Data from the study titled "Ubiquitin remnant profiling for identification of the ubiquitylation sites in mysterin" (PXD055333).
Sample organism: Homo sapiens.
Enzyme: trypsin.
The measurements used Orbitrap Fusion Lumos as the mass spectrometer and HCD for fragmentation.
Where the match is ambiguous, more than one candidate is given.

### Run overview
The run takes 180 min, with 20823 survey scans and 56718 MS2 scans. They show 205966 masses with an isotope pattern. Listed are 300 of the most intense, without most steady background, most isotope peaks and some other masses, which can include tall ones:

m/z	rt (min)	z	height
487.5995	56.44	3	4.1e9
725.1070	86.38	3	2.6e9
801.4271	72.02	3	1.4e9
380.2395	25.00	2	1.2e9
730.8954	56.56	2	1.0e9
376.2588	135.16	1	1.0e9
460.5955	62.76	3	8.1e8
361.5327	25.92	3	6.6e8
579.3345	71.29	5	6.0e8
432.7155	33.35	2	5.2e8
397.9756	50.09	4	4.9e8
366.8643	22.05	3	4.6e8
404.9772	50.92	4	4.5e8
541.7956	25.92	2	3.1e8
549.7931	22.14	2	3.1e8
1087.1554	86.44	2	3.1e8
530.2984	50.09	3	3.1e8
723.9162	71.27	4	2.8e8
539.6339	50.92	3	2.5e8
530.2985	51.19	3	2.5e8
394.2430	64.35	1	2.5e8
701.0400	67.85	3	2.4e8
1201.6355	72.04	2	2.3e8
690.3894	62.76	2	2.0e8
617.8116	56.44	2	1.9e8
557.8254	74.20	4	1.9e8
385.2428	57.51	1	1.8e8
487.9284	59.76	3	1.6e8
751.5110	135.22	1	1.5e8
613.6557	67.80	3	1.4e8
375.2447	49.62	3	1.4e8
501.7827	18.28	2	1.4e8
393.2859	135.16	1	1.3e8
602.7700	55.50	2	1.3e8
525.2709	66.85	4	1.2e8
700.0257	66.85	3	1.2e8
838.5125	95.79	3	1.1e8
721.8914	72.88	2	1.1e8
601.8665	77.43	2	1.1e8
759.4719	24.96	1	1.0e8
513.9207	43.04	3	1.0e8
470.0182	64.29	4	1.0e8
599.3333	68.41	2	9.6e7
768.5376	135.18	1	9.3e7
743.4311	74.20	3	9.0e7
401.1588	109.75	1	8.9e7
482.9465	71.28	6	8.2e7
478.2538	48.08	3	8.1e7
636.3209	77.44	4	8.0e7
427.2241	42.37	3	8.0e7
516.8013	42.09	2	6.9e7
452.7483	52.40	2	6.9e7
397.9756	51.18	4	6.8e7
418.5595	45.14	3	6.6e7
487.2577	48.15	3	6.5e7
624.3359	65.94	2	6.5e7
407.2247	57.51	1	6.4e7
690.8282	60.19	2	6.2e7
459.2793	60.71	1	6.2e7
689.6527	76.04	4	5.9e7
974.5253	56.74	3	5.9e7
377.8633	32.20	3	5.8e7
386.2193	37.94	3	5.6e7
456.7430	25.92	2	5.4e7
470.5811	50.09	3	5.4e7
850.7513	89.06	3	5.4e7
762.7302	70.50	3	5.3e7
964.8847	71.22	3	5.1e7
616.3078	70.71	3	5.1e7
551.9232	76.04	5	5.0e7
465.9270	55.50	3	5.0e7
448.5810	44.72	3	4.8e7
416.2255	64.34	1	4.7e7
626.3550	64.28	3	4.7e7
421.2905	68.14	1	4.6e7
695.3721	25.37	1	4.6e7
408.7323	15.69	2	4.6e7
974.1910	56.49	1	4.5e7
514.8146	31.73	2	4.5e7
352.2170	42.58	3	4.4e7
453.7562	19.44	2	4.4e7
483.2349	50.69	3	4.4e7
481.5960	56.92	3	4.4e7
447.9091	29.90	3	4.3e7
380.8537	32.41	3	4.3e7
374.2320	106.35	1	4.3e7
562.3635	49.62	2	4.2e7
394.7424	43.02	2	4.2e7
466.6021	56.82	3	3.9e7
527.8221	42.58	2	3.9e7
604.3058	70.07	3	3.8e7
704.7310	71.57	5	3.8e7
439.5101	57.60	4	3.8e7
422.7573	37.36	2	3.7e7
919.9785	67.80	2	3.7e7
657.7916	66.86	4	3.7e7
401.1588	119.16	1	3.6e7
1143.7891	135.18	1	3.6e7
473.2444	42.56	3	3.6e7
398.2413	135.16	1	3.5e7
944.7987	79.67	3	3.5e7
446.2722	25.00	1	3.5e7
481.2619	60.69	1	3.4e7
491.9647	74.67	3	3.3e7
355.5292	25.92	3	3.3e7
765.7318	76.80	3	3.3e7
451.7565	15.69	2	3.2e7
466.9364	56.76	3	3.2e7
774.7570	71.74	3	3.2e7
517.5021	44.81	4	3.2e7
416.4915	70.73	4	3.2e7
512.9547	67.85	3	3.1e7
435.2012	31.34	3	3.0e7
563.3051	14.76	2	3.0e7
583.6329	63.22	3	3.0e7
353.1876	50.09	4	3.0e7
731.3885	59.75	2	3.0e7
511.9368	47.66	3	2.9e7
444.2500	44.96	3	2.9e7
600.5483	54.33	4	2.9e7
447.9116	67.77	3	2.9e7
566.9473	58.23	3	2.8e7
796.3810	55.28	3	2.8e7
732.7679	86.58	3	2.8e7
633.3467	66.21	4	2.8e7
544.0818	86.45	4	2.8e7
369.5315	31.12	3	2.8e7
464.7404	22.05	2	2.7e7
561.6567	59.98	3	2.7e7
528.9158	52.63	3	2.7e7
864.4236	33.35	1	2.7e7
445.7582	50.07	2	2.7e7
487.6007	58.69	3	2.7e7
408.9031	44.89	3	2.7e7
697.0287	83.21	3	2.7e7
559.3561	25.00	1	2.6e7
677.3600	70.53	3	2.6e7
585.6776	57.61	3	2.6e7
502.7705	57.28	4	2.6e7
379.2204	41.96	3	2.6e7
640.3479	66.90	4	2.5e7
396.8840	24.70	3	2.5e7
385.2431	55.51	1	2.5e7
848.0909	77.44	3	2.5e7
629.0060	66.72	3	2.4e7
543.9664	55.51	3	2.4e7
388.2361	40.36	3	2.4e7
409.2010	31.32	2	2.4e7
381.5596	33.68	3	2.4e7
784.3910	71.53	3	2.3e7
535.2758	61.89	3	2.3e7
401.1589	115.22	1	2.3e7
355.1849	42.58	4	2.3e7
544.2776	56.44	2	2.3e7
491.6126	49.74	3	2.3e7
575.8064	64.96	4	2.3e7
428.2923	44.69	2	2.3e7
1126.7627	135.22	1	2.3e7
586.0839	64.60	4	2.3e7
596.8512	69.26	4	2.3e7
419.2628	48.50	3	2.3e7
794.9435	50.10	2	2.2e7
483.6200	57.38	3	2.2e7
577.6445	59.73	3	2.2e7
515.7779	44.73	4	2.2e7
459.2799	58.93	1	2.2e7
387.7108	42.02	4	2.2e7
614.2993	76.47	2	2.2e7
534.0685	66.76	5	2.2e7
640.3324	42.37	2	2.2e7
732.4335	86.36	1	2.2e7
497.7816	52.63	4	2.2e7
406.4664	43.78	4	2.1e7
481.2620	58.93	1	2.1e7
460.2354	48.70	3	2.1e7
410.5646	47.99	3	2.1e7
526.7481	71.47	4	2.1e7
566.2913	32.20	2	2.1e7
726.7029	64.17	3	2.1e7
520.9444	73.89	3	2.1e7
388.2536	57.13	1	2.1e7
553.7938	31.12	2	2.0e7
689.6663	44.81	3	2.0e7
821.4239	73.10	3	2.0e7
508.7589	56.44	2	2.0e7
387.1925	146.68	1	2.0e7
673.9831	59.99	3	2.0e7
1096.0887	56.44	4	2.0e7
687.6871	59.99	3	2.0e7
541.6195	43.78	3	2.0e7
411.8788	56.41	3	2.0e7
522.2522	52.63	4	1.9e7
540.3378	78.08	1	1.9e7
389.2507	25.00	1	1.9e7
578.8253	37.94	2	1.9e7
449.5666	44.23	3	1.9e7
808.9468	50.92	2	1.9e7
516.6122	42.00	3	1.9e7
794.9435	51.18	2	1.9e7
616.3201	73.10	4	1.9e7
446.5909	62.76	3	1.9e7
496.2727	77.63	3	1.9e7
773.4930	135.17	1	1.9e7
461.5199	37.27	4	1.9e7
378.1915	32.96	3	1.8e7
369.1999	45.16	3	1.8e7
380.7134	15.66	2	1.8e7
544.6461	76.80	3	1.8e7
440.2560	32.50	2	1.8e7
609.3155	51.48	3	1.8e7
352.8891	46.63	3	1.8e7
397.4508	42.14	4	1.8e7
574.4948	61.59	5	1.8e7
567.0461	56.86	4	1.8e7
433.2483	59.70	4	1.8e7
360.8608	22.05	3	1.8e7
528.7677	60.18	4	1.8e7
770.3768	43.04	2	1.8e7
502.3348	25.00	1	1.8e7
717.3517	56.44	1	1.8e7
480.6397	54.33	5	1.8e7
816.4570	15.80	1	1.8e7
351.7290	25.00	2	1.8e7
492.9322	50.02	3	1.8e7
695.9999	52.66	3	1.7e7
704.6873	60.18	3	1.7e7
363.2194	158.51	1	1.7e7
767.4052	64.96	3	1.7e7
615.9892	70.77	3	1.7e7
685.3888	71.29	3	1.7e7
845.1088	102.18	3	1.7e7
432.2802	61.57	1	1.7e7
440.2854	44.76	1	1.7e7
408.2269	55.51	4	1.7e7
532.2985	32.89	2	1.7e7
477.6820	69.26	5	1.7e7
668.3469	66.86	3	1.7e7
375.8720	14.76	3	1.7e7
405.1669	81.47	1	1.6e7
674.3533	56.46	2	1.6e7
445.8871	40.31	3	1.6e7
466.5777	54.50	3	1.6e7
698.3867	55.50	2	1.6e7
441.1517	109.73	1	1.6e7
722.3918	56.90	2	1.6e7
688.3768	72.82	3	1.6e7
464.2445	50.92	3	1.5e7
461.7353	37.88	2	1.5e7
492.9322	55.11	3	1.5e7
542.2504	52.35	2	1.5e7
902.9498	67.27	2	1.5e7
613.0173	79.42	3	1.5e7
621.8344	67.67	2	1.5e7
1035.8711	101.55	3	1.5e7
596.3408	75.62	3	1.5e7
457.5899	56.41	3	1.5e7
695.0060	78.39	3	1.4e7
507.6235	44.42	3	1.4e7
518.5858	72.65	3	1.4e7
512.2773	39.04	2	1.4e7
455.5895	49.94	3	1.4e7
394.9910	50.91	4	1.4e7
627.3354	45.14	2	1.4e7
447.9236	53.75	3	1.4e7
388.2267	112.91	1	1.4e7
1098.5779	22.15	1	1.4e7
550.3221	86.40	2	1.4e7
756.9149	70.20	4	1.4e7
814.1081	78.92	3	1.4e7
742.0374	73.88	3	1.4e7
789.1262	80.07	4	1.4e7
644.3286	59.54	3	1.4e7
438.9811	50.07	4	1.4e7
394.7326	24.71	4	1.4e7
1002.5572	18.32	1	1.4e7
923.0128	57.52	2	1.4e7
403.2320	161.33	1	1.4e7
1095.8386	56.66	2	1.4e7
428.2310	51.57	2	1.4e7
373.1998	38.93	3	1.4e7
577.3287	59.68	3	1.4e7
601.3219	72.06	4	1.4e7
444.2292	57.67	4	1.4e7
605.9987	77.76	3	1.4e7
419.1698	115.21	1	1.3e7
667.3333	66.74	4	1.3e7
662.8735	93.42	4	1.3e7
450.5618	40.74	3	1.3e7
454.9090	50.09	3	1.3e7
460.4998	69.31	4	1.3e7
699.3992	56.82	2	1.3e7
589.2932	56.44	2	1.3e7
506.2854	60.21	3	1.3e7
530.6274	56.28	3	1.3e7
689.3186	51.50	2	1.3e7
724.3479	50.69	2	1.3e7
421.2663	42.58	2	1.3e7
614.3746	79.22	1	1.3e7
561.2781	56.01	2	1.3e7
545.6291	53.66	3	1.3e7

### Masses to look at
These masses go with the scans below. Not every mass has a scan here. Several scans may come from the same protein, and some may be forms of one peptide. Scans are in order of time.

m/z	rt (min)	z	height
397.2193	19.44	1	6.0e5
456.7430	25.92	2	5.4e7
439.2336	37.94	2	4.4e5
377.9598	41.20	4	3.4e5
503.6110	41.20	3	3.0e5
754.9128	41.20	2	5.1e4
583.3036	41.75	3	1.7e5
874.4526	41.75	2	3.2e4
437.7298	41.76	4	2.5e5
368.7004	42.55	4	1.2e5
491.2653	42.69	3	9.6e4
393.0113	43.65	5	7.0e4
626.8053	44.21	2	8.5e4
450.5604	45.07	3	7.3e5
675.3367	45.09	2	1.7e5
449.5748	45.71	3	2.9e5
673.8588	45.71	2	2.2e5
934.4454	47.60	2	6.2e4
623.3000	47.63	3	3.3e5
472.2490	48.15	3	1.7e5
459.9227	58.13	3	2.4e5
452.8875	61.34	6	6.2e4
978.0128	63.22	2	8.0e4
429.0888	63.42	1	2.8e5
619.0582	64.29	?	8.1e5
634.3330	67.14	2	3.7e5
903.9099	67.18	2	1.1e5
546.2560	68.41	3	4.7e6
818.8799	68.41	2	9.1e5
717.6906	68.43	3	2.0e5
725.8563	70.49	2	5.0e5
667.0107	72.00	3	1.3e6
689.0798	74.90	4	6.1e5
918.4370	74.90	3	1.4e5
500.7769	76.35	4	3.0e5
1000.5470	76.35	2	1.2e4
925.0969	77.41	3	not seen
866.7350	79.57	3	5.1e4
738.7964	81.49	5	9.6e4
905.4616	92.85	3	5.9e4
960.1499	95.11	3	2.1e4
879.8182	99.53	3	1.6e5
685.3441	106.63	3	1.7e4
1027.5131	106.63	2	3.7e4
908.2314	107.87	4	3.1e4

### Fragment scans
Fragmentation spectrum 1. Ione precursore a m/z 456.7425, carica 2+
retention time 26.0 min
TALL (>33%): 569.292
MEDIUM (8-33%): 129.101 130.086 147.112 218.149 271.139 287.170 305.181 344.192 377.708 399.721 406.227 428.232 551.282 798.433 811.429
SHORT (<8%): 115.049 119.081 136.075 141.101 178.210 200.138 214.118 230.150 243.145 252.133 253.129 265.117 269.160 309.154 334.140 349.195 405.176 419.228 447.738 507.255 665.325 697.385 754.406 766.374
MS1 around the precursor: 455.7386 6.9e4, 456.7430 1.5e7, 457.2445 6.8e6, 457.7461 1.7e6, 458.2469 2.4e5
Sequence: not identified

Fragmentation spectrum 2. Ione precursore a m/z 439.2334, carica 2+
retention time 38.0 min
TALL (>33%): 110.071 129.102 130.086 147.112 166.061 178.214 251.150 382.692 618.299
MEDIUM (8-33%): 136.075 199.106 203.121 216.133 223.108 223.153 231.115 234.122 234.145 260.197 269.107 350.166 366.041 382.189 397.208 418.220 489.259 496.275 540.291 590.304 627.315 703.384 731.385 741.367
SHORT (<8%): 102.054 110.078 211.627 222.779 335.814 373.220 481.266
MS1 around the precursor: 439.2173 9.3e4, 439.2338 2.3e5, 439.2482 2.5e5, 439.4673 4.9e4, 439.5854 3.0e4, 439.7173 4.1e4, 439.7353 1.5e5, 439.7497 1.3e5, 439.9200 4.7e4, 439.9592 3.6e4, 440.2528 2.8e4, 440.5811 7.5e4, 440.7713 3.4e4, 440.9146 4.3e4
Sequence: IHMVYSK (prob. 95%)
Fragment matches:
imm H	110.071
y1-18	129.102
y1-17	130.086
imm Y	136.075
y1	147.112
internal MV-28	203.121
y2-18	216.133
a2	223.153
internal MV	231.115
y2	234.145
b2	251.150
internal HM	269.107
b3	382.189
y6^2	382.692
y3	397.208
y4	496.275
y5	627.315

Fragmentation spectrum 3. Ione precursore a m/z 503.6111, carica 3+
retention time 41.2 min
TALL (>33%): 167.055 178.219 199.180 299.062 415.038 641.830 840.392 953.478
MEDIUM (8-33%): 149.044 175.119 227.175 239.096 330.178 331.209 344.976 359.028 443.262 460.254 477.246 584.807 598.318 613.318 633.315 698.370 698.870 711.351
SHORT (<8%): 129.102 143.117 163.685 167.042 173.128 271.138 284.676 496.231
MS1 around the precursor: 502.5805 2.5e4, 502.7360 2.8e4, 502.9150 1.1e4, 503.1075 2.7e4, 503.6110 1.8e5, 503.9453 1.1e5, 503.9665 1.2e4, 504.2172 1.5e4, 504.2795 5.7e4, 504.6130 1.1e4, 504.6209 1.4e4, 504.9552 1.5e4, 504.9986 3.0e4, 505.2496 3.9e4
Sequence: IISK(gg)IENHEGVR (prob. 99%)
Fragment matches:
y1	175.119
a2	199.180
b2	227.175
internal SK(gg)	330.178
y3	331.209
internal ISK(gg)	443.262
y4	460.254
y8^2	477.246
y9^2	598.318
y10-17^2	633.315
y10^2	641.830
y11^2	698.370
y11^2 isotope	698.870
y6	711.351
y7	840.392
y8	953.478

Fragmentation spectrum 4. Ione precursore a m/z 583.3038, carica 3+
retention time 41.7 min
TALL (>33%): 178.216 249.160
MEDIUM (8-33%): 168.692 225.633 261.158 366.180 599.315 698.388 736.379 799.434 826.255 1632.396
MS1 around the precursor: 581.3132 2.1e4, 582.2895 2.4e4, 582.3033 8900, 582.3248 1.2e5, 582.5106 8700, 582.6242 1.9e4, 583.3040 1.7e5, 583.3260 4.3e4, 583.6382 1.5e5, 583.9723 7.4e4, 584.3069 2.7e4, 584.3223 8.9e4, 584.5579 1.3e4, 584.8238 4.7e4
Sequence: YIK(gg)TSGNATVDHLSK (prob. 90%)
Fragment matches:
a2	249.160
internal DHL	366.180
y5	599.315
y6	698.388
y13^2	736.379
y7	799.434

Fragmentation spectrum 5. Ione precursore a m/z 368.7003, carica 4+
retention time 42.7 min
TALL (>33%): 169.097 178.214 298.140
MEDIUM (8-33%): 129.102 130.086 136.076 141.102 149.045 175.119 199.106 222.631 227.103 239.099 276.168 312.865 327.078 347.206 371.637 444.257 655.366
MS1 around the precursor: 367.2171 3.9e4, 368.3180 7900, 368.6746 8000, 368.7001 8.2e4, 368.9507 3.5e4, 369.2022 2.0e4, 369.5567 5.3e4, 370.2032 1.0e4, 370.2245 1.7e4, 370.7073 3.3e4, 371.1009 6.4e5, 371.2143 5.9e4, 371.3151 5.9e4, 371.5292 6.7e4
Sequence: KK(gg)HFPEFPATR (prob. 80%); alternatively K(gg)KHFPEFPATR (prob. 15%)
These differ only in where the modification sits.
Fragment matches (first sequence):
y1	175.119
y4^2	222.631
y2	276.168
y3	347.206
y4	444.257
b4	655.366

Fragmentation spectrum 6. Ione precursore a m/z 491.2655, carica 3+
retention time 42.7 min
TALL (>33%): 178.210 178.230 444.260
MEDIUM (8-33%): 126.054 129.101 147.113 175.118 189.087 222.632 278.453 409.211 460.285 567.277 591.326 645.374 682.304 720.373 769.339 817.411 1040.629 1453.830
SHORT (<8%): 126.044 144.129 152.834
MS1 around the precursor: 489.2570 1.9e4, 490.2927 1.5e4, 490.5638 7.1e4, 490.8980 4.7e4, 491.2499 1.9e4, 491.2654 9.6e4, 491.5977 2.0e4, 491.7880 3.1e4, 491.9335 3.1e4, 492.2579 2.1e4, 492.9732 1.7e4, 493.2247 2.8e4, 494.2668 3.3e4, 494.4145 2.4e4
Sequence: KK(gg)HFPEFPATR (prob. 85%); alternatively K(gg)KHFPEFPATR (prob. 10%)
These differ only in where the modification sits.
Fragment matches (first sequence):
y1	175.118
y4^2	222.632
y7^2	409.211
y4	444.260
y5	591.326
y6	720.373
y7	817.411

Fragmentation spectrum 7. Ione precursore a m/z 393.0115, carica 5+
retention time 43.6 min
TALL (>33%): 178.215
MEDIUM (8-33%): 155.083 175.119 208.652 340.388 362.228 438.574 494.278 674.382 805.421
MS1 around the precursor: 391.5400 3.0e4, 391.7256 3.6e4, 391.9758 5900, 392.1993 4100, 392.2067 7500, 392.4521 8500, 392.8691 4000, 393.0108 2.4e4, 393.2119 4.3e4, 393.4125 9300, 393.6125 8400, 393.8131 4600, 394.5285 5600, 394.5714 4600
Sequence: K(gg)EAYVHKSVMEELKR (prob. 45%); alternatively KEAYVHK(gg)SVMEELKR (prob. 45%)
These differ only in where the modification sits.
Fragment matches (first sequence):
y1	175.119
y3^2	208.652
y5	674.382
y6	805.421

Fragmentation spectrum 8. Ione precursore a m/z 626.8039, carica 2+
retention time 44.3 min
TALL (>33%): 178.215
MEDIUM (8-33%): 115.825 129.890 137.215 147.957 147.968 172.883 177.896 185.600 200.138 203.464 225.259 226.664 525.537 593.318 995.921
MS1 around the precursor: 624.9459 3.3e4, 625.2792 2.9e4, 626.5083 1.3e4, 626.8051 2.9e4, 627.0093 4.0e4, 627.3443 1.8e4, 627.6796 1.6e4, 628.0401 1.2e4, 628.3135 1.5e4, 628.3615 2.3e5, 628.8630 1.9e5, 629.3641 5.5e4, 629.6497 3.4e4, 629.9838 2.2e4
Sequence: (ac)-M(ox)NNKFDALK(gg) (prob. 15%); alternatively (ac)-M(ox)NNK(gg)FDALK (prob. 15%)
These differ only in where the modification sits.
Fragment matches (first sequence): no assignments

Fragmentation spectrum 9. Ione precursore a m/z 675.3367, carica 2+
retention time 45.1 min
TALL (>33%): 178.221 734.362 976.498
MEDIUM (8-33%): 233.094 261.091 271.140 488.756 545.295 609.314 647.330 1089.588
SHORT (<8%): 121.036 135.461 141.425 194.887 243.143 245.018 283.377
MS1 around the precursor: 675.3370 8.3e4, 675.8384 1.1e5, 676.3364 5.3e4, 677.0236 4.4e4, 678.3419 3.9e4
Sequence: EMIK(gg)SGMNVAR (prob. 90%)
Fragment matches:
a2	233.094
b2	261.091
y8^2	488.756
y9^2	545.295
y6	647.330
y7	734.362
y8	976.498
y9	1089.588

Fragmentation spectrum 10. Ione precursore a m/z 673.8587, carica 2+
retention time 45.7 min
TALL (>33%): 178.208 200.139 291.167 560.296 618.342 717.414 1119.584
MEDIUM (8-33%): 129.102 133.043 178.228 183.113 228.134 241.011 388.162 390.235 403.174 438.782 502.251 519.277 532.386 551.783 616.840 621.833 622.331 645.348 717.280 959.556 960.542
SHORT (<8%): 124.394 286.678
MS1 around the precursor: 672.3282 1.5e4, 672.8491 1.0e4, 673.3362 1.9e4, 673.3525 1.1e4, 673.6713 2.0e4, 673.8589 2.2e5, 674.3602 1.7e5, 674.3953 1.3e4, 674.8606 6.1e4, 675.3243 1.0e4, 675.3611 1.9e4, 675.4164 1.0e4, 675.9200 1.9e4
Sequence: NIC(cam)K(gg)VVEVGSK (prob. 99%)
Fragment matches:
y1-18	129.102
imm C(cam)	133.043
a2	200.139
b2	228.134
y3	291.167
b3	388.162
y4	390.235
internal C(cam)K(gg)	403.174
y5-17	502.251
y5	519.277
y9-17^2	551.783
y9^2	560.296
y10^2	616.840
y6	618.342
y7	717.414
y8	959.556
y9	1119.584

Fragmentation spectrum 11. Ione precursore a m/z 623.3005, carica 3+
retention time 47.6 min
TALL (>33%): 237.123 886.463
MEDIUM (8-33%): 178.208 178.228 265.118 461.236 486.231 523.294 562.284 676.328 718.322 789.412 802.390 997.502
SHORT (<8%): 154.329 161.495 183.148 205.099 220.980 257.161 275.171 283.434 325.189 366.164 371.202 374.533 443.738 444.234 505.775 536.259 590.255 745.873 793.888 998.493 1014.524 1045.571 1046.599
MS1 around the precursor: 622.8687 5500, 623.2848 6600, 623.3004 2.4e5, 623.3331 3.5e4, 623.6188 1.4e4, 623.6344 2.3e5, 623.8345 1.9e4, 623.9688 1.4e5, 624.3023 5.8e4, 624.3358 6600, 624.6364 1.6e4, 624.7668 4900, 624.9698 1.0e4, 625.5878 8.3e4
Sequence: TYTMDK(gg)QPLNTGEQK (prob. 99%)
Fragment matches:
a2	237.123
y2-18	257.161
b2	265.118
y2	275.171
internal PLN	325.189
b3	366.164
internal K(gg)Q	371.202
y8^2	443.738
y4	461.236
internal DK(gg)Q	486.231
y5	562.284
y6	676.328
y7	789.412
y13-17^2	793.888
y13^2	802.390
y8	886.463
y9-17	997.502
y9	1014.524

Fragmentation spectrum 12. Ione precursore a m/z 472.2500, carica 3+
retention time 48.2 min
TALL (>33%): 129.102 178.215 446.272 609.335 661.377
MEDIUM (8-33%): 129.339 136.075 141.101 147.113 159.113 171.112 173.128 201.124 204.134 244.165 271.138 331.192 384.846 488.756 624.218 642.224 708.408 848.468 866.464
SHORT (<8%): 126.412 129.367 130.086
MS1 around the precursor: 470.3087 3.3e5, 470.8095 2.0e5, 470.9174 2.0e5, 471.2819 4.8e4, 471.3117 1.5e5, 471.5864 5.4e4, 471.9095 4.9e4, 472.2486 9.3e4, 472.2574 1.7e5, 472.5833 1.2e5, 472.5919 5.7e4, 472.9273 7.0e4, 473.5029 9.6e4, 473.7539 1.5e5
Sequence: IGSGSFGTVYK(gg)GK (prob. 99%)
Fragment matches:
y1-18	129.102
y1-17	130.086
imm Y	136.075
y1	147.113
b2	171.112
internal TV-28	173.128
internal TV	201.124
y2	204.134
y3	446.272
y4	609.335
y5	708.408
y7-18	848.468
y7	866.464

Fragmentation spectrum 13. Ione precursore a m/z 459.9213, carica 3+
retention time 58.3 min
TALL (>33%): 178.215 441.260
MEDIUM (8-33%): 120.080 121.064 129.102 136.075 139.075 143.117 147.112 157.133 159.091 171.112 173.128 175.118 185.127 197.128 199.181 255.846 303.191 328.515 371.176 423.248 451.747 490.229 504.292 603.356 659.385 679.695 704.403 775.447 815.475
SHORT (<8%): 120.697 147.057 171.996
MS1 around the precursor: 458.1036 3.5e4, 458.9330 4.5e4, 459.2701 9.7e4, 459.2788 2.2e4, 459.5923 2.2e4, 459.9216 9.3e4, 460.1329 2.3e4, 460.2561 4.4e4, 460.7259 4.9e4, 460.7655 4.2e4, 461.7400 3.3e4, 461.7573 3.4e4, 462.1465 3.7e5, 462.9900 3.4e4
Sequence: IGDFGLATVK(gg)SR (prob. 99%)
Fragment matches:
imm F	120.080
a2	143.117
b2	171.112
y1	175.118
b5	490.229
y3	504.292
y4	603.356
y5	704.403
y6	775.447

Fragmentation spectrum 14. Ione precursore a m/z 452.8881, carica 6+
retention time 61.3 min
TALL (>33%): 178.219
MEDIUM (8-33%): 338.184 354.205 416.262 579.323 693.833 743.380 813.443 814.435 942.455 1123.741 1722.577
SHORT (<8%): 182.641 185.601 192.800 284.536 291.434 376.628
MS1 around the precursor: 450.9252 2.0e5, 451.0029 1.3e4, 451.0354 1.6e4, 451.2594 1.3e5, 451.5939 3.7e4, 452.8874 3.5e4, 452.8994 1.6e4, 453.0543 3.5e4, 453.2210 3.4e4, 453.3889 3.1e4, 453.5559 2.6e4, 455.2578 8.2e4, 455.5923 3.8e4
Sequence: VYMGHGGK(gg)PWVSDFSHPHYLAGR (prob. 60%)
Fragment matches:
y4	416.262
y5	579.323
y12^2	693.833
y7	813.443

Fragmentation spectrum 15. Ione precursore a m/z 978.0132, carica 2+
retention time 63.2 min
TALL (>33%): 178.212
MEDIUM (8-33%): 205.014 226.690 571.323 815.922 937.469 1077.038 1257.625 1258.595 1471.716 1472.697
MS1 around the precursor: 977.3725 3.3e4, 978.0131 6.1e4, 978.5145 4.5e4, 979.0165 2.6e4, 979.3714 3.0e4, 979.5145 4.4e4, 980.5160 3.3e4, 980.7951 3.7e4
Sequence: IGSLIDVNQSK(gg)DPEGLR (prob. 60%)
Fragment matches:
y5	571.323
y10	1257.625
y12	1471.716

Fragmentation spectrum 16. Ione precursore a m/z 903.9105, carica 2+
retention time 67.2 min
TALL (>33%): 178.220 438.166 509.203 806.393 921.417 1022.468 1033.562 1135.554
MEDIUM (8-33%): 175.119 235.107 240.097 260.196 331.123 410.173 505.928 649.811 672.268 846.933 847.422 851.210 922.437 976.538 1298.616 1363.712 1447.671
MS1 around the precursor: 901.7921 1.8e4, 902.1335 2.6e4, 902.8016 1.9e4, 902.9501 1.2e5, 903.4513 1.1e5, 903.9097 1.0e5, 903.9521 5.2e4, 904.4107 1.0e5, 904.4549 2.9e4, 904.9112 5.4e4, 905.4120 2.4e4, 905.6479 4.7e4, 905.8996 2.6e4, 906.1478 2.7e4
Sequence: (pyro)-QYYAYLTDTQC(cam)K(gg)R (prob. 99%)
Fragment matches:
y1	175.119
internal YA	235.107
a3	410.173
b3	438.166
b4	509.203
y9^2	649.811
b5	672.268
y5	806.393
y6	921.417
y7	1022.468
y8	1135.554
y9	1298.616

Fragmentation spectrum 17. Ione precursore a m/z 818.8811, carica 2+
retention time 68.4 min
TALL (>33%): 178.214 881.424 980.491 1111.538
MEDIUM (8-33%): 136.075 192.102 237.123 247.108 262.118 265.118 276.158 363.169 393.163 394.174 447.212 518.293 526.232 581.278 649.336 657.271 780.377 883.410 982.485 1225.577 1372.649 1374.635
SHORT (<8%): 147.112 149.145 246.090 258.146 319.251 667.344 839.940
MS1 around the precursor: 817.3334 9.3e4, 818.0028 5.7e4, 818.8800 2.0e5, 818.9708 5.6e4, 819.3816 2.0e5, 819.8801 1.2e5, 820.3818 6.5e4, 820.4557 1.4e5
Sequence: YTFNMVTMMK(gg)EK (prob. 99%)
Fragment matches:
imm Y	136.075
y1	147.112
a2	237.123
internal NM	246.090
b2-18	247.108
y2-18	258.146
internal FN	262.118
b2	265.118
y2	276.158
internal TFN	363.169
internal FNM	393.163
b3-18	394.174
y3	518.293
b4	526.232
y4	649.336
b5	657.271
y5	780.377
y6	881.424
y7	980.491
y8	1111.538
y9	1225.577
y10	1372.649

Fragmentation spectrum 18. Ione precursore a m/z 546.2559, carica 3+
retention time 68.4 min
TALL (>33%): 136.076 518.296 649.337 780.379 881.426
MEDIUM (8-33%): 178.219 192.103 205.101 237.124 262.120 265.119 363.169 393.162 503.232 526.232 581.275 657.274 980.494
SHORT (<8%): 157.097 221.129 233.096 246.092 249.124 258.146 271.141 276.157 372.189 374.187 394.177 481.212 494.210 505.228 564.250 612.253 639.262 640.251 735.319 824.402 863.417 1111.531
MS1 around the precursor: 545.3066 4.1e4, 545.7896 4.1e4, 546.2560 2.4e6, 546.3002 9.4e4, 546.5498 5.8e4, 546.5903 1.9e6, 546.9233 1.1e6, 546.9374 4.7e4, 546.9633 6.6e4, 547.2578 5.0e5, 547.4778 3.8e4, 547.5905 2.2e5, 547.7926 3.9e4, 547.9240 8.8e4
Same neutral mass as scan 17, in a different charge state and at about the same time. The peaks in common include that scan's b5, y2, y3, y4, y5, y6, y7 and y8.
Sequence: YTFNMVTMMK(gg)EK (prob. 99%)
Fragment matches:
imm Y	136.076
internal TM-28	205.101
internal TF-28	221.129
internal TM	233.096
a2	237.124
internal NM	246.092
internal TF	249.124
y2-18	258.146
internal FN	262.120
b2	265.119
y2	276.157
internal TFN	363.169
internal K(gg)E	372.189
internal MK(gg)	374.187
internal FNM	393.162
b3-18	394.177
internal TFNM	494.210
internal MK(gg)E	503.232
internal MMK(gg)	505.228
y3	518.296
b4	526.232
b5-18	639.262
b5-17	640.251
y4	649.337
b5	657.274
y5	780.379
y6-18	863.417
y6	881.426
y7	980.494
y8	1111.531

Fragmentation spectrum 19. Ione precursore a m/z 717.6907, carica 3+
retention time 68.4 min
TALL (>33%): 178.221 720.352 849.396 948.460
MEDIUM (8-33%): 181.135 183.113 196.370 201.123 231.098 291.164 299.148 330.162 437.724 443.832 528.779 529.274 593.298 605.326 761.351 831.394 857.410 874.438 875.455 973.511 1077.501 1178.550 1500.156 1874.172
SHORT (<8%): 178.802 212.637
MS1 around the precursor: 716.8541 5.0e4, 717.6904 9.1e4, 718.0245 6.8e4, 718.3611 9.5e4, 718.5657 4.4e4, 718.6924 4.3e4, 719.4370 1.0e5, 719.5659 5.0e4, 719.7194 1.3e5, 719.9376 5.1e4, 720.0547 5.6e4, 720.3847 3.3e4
Sequence: QK(gg)GADFLVTEVEN(deam)GGSLGSK (prob. 80%)
Fragment matches:
internal VT-18	183.113
internal VT	201.123
internal TE	231.098
y3	291.164
b7^2	437.724
b9-18^2	528.779
b9-17^2	529.274
b10-18^2	593.298
y7	605.326
y8	720.352
b6	761.351
y9-18	831.394
y9	849.396
b7-17	857.410
b7	874.438
y10	948.460
b8	973.511
y11	1077.501
y12	1178.550

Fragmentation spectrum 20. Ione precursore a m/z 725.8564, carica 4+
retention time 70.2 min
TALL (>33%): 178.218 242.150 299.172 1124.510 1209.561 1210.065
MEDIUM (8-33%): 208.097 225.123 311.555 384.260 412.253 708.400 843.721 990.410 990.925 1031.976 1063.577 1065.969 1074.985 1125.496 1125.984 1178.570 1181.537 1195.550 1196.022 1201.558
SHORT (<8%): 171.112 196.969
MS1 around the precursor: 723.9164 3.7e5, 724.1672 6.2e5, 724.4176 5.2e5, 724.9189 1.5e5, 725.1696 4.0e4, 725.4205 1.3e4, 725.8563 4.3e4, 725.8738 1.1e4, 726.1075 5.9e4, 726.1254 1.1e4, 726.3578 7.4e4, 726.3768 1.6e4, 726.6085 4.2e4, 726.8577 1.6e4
Sequence: no reliable match

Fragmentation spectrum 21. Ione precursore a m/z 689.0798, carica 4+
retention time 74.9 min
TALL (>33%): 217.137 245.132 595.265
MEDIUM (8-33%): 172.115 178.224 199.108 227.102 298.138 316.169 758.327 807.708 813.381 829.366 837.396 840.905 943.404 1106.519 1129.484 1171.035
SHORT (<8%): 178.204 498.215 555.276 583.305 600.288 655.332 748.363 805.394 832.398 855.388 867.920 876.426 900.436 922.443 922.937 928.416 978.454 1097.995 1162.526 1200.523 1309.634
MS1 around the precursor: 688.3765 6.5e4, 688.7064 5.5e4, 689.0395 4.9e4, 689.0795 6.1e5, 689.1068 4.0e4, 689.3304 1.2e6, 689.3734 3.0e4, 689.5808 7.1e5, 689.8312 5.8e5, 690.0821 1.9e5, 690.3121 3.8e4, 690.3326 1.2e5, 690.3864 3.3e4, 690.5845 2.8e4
Sequence: MIAPEGSLVFHEK(gg)AWNAYPYC(cam)R (prob. 99%)
Fragment matches:
internal PE-28	199.108
a2	217.137
internal PE	227.102
b2	245.132
y4^2	298.138
b3	316.169
y3	498.215
internal PEGSLV	583.305
y4	595.265
y5	758.327
y19^3	813.381
y6	829.366
y13^2	928.416
y7	943.404
y17-17^2	1097.995
y17^2	1106.519
y8	1129.484
y18-17^2	1162.526
y18^2	1171.035
y9	1200.523

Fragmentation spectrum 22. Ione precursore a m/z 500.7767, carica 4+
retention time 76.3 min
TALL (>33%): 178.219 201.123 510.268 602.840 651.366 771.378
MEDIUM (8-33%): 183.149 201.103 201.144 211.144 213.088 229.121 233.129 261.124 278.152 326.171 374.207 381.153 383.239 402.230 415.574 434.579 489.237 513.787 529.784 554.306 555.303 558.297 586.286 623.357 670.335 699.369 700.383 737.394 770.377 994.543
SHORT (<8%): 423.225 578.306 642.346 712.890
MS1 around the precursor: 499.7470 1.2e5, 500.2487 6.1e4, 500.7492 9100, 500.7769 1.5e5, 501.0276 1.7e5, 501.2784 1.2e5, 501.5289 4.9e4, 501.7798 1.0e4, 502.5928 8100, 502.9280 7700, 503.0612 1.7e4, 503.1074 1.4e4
Sequence: DPIPYLPPLEK(gg)LPHEK (prob. 99%)
Fragment matches:
internal PI-28	183.149
internal PI	211.144
b2	213.088
internal PY-28	233.129
internal PY	261.124
b3	326.171
internal IPY	374.207
y9^3	402.230
b4	423.225
y10^3	434.579
y4	510.268
y8^2	554.306
a5	558.297
b5	586.286
y9^2	602.840
y5	623.357
y10^2	651.366
b6	699.369
y7	994.543

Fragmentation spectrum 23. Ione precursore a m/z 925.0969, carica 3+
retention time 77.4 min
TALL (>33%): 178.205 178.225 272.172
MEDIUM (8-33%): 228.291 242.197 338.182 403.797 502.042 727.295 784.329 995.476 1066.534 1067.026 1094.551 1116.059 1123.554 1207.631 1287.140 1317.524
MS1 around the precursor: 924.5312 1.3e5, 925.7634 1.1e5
Sequence: (ac)-SSAC(cam)DAGDHYPLHLLVWK(gg)NDYR (prob. 60%)
Fragment matches:
y2	338.182
b13^2	727.295
y6	995.476
y7	1094.551
y8	1207.631

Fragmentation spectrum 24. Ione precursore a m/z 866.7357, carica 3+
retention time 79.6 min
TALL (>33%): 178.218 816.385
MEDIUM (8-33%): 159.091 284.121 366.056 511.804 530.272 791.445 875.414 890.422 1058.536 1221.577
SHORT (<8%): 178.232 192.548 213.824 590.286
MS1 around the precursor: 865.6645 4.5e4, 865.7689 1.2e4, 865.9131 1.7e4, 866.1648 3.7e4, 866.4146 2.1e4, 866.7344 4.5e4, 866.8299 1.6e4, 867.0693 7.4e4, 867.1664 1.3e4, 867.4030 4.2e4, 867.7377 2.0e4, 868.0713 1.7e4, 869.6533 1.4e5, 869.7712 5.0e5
Sequence: TPADTGFAFPDWAYK(gg)PESSPGSR (prob. 60%)
Fragment matches:
imm W	159.091
y6	590.286
y8	816.385
y9	1058.536
y10	1221.577

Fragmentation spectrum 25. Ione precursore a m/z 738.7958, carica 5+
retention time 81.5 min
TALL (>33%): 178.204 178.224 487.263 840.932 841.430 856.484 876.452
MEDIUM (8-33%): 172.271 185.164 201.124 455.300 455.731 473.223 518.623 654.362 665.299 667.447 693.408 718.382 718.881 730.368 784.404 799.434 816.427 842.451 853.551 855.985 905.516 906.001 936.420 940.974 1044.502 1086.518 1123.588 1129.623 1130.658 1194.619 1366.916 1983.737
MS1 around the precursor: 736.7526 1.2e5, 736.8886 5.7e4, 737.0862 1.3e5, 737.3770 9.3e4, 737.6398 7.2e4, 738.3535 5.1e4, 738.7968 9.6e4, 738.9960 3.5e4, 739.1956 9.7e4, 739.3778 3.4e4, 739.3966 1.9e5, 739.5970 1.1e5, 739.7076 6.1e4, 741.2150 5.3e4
Sequence: VLK(gg)VLSVC(cam)SSNKPAIVEAGGMQALGLHLTDPSQR (prob. 90%)
Fragment matches:
a2	185.164
internal LS	201.124
b3	455.300
y4	487.263
y12^2	654.362
b5	667.447
y13^2	718.382
y13^2 isotope	718.881
b14^2	799.434
y7	816.427
y16^2	840.932
y16^2 isotope	841.430
b7	853.551
b15^2	855.985
b15^2 isotope	856.484
y17^2	876.452
b16^2	905.516
y18^2	940.974
y10	1123.588

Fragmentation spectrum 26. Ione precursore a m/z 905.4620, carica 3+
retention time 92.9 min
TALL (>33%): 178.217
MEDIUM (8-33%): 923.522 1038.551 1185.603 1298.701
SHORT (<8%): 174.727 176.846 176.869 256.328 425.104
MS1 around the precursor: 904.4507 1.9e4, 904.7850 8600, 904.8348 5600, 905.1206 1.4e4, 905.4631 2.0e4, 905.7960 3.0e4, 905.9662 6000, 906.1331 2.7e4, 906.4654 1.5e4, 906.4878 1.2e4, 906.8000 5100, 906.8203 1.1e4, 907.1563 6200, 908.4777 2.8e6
Sequence: LPLSTTSNEAC(cam)K(gg)LFDATLTQYVK (prob. 60%)
Fragment matches:
y8	923.522
y9	1038.551
y10	1185.603
y11	1298.701

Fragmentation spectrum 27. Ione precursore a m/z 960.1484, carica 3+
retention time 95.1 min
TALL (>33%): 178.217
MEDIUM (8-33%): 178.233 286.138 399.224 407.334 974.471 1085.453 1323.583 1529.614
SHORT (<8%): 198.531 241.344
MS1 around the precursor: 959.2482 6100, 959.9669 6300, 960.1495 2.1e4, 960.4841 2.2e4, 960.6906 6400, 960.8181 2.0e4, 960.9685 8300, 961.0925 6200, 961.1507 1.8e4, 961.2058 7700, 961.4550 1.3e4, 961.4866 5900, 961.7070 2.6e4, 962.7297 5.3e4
Sequence: DAVLLLFANK(gg)QDLPNAM(ox)AISEMTDK (prob. 30%); alternatively DAVLLLFANK(gg)QDLPNAMAISEM(ox)TDK (prob. 25%)
These differ only in where the modification sits.
Fragment matches (first sequence):
b3	286.138
b4	399.224
y12	1323.583

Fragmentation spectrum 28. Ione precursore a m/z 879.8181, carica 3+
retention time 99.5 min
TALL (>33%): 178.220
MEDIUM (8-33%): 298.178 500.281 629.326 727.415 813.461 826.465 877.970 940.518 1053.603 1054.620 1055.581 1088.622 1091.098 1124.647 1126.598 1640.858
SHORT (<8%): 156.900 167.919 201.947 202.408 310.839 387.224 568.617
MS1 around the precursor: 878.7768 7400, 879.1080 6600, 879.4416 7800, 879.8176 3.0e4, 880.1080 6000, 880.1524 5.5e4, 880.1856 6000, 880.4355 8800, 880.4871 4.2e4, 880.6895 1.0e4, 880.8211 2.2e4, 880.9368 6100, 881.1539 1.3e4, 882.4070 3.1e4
Sequence: not identified

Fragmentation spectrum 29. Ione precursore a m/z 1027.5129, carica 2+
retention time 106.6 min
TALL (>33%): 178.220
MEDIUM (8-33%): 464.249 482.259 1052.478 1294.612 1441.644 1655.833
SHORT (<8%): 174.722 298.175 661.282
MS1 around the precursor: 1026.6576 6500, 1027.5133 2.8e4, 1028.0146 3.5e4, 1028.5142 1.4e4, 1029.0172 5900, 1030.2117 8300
Sequence: (ac)-AALTTLFK(gg)YIDENQDR (prob. 90%)
Fragment matches:
b3	298.175
b5-18	482.259
y5	661.282
y8	1052.478
y9	1294.612
y10	1441.644
y12	1655.833

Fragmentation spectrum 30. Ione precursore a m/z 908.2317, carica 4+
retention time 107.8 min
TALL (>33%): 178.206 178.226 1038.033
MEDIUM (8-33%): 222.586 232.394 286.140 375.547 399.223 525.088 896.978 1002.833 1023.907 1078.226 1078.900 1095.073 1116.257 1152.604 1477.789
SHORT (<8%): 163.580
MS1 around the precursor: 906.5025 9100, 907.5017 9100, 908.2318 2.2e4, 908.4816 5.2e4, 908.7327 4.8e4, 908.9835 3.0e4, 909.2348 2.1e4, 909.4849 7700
Sequence: DAVLLLFANK(gg)QDLPNAMAISEMTDKLGLQSLR (prob. 60%)
Fragment matches:
b3	286.140
b4	399.223
y16^2	896.978
y19^2	1038.033
b31^3	1152.604
y13	1477.789

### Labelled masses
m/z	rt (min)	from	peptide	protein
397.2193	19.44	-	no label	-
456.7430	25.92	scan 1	no label	-
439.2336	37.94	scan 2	IHMVYSK	SNRNP70
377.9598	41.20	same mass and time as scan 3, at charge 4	IISK(gg)IENHEGVR	PKM
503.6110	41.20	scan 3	IISK(gg)IENHEGVR	PKM
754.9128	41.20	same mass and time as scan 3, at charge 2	IISK(gg)IENHEGVR	PKM
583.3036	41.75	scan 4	YIK(gg)TSGNATVDHLSK	RNF2
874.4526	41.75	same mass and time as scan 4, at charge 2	YIK(gg)TSGNATVDHLSK	RNF2
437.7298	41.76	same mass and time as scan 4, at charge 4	YIK(gg)TSGNATVDHLSK	RNF2
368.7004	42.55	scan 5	KK(gg)HFPEFPATR (site uncertain)	CCDC50
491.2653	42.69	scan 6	KK(gg)HFPEFPATR (site uncertain)	CCDC50
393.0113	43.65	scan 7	K(gg)EAYVHKSVMEELKR (site uncertain)	MAGOHB (or a close relative)
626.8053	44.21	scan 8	(ac)-M(ox)NNKFDALK(gg) (only a guess)	EIF4E2, if the peptide is right
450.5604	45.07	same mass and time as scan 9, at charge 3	EMIK(gg)SGMNVAR	PKM
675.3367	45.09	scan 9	EMIK(gg)SGMNVAR	PKM
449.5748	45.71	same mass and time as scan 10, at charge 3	NIC(cam)K(gg)VVEVGSK	PKM
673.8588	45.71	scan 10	NIC(cam)K(gg)VVEVGSK	PKM
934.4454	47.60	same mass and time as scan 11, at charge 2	TYTMDK(gg)QPLNTGEQK	USP34
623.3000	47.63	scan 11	TYTMDK(gg)QPLNTGEQK	USP34
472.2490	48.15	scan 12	IGSGSFGTVYK(gg)GK	RAF1 (or a close relative)
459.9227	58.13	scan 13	IGDFGLATVK(gg)SR	RAF1 (or a close relative)
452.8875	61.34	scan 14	VYMGHGGK(gg)PWVSDFSHPHYLAGR (uncertain)	CNDP2, if the peptide is right
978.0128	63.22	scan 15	IGSLIDVNQSK(gg)DPEGLR (uncertain)	MAGOHB (or a close relative), if the peptide is right
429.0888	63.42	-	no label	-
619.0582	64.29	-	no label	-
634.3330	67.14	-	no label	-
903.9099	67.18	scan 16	(pyro)-QYYAYLTDTQC(cam)K(gg)R	PTDSS1
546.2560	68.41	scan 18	YTFNMVTMMK(gg)EK	USP34
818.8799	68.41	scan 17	YTFNMVTMMK(gg)EK	USP34
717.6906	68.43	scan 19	QK(gg)GADFLVTEVEN(deam)GGSLGSK (uncertain)	PKM, if the peptide is right
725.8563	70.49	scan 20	no label	-
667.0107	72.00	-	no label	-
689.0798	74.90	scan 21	MIAPEGSLVFHEK(gg)AWNAYPYC(cam)R	PITPNB
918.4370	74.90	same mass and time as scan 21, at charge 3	MIAPEGSLVFHEK(gg)AWNAYPYC(cam)R	PITPNB
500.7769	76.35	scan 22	DPIPYLPPLEK(gg)LPHEK	SNRNP70
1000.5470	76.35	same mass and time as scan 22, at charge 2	DPIPYLPPLEK(gg)LPHEK	SNRNP70
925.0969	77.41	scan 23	(ac)-SSAC(cam)DAGDHYPLHLLVWK(gg)NDYR (uncertain)	ANKRD13A, if the peptide is right
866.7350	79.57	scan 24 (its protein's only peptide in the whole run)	TPADTGFAFPDWAYK(gg)PESSPGSR (uncertain)	ERF, if the peptide is right (rests on one peptide)
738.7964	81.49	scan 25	VLK(gg)VLSVC(cam)SSNKPAIVEAGGMQALGLHLTDPSQR	CTNNB1
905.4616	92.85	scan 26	LPLSTTSNEAC(cam)K(gg)LFDATLTQYVK (uncertain)	TTC38, if the peptide is right
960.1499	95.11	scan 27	DAVLLLFANK(gg)QDLPNAM(ox)AISEMTDK (only a guess)	ARF4, if the peptide is right
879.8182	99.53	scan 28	no label	-
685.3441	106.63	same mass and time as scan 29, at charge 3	(ac)-AALTTLFK(gg)YIDENQDR	CNDP2
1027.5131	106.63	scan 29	(ac)-AALTTLFK(gg)YIDENQDR	CNDP2
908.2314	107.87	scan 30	DAVLLLFANK(gg)QDLPNAMAISEMTDKLGLQSLR (uncertain)	ARF4, if the peptide is right

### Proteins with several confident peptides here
- Scans 2 and 22: 2 peptides of U1 small nuclear ribonucleoprotein 70 kDa (SNRNP70, P08621). These scans cover residues 17-32 and 132-138 of its 437 residues.
- Scans 3, 9 and 10: 3 peptides of Pyruvate kinase PKM (PKM, P14618). These scans cover residues 63-73, 163-173 and 267-278 of its 531 residues. Scan 19 may belong here too.
- Scans 11, 17 and 18: 2 peptides of Ubiquitin carboxyl-terminal hydrolase 34 (USP34, Q70CQ2). These scans cover residues 1963-1977 and 2091-2102 of its 3546 residues.
- Scans 12 and 13: 2 peptides of RAF proto-oncogene serine/threonine-protein kinase (RAF1, P04049). These scans cover residues 355-367 and 484-495 of its 648 residues. Each could also come from a close relative.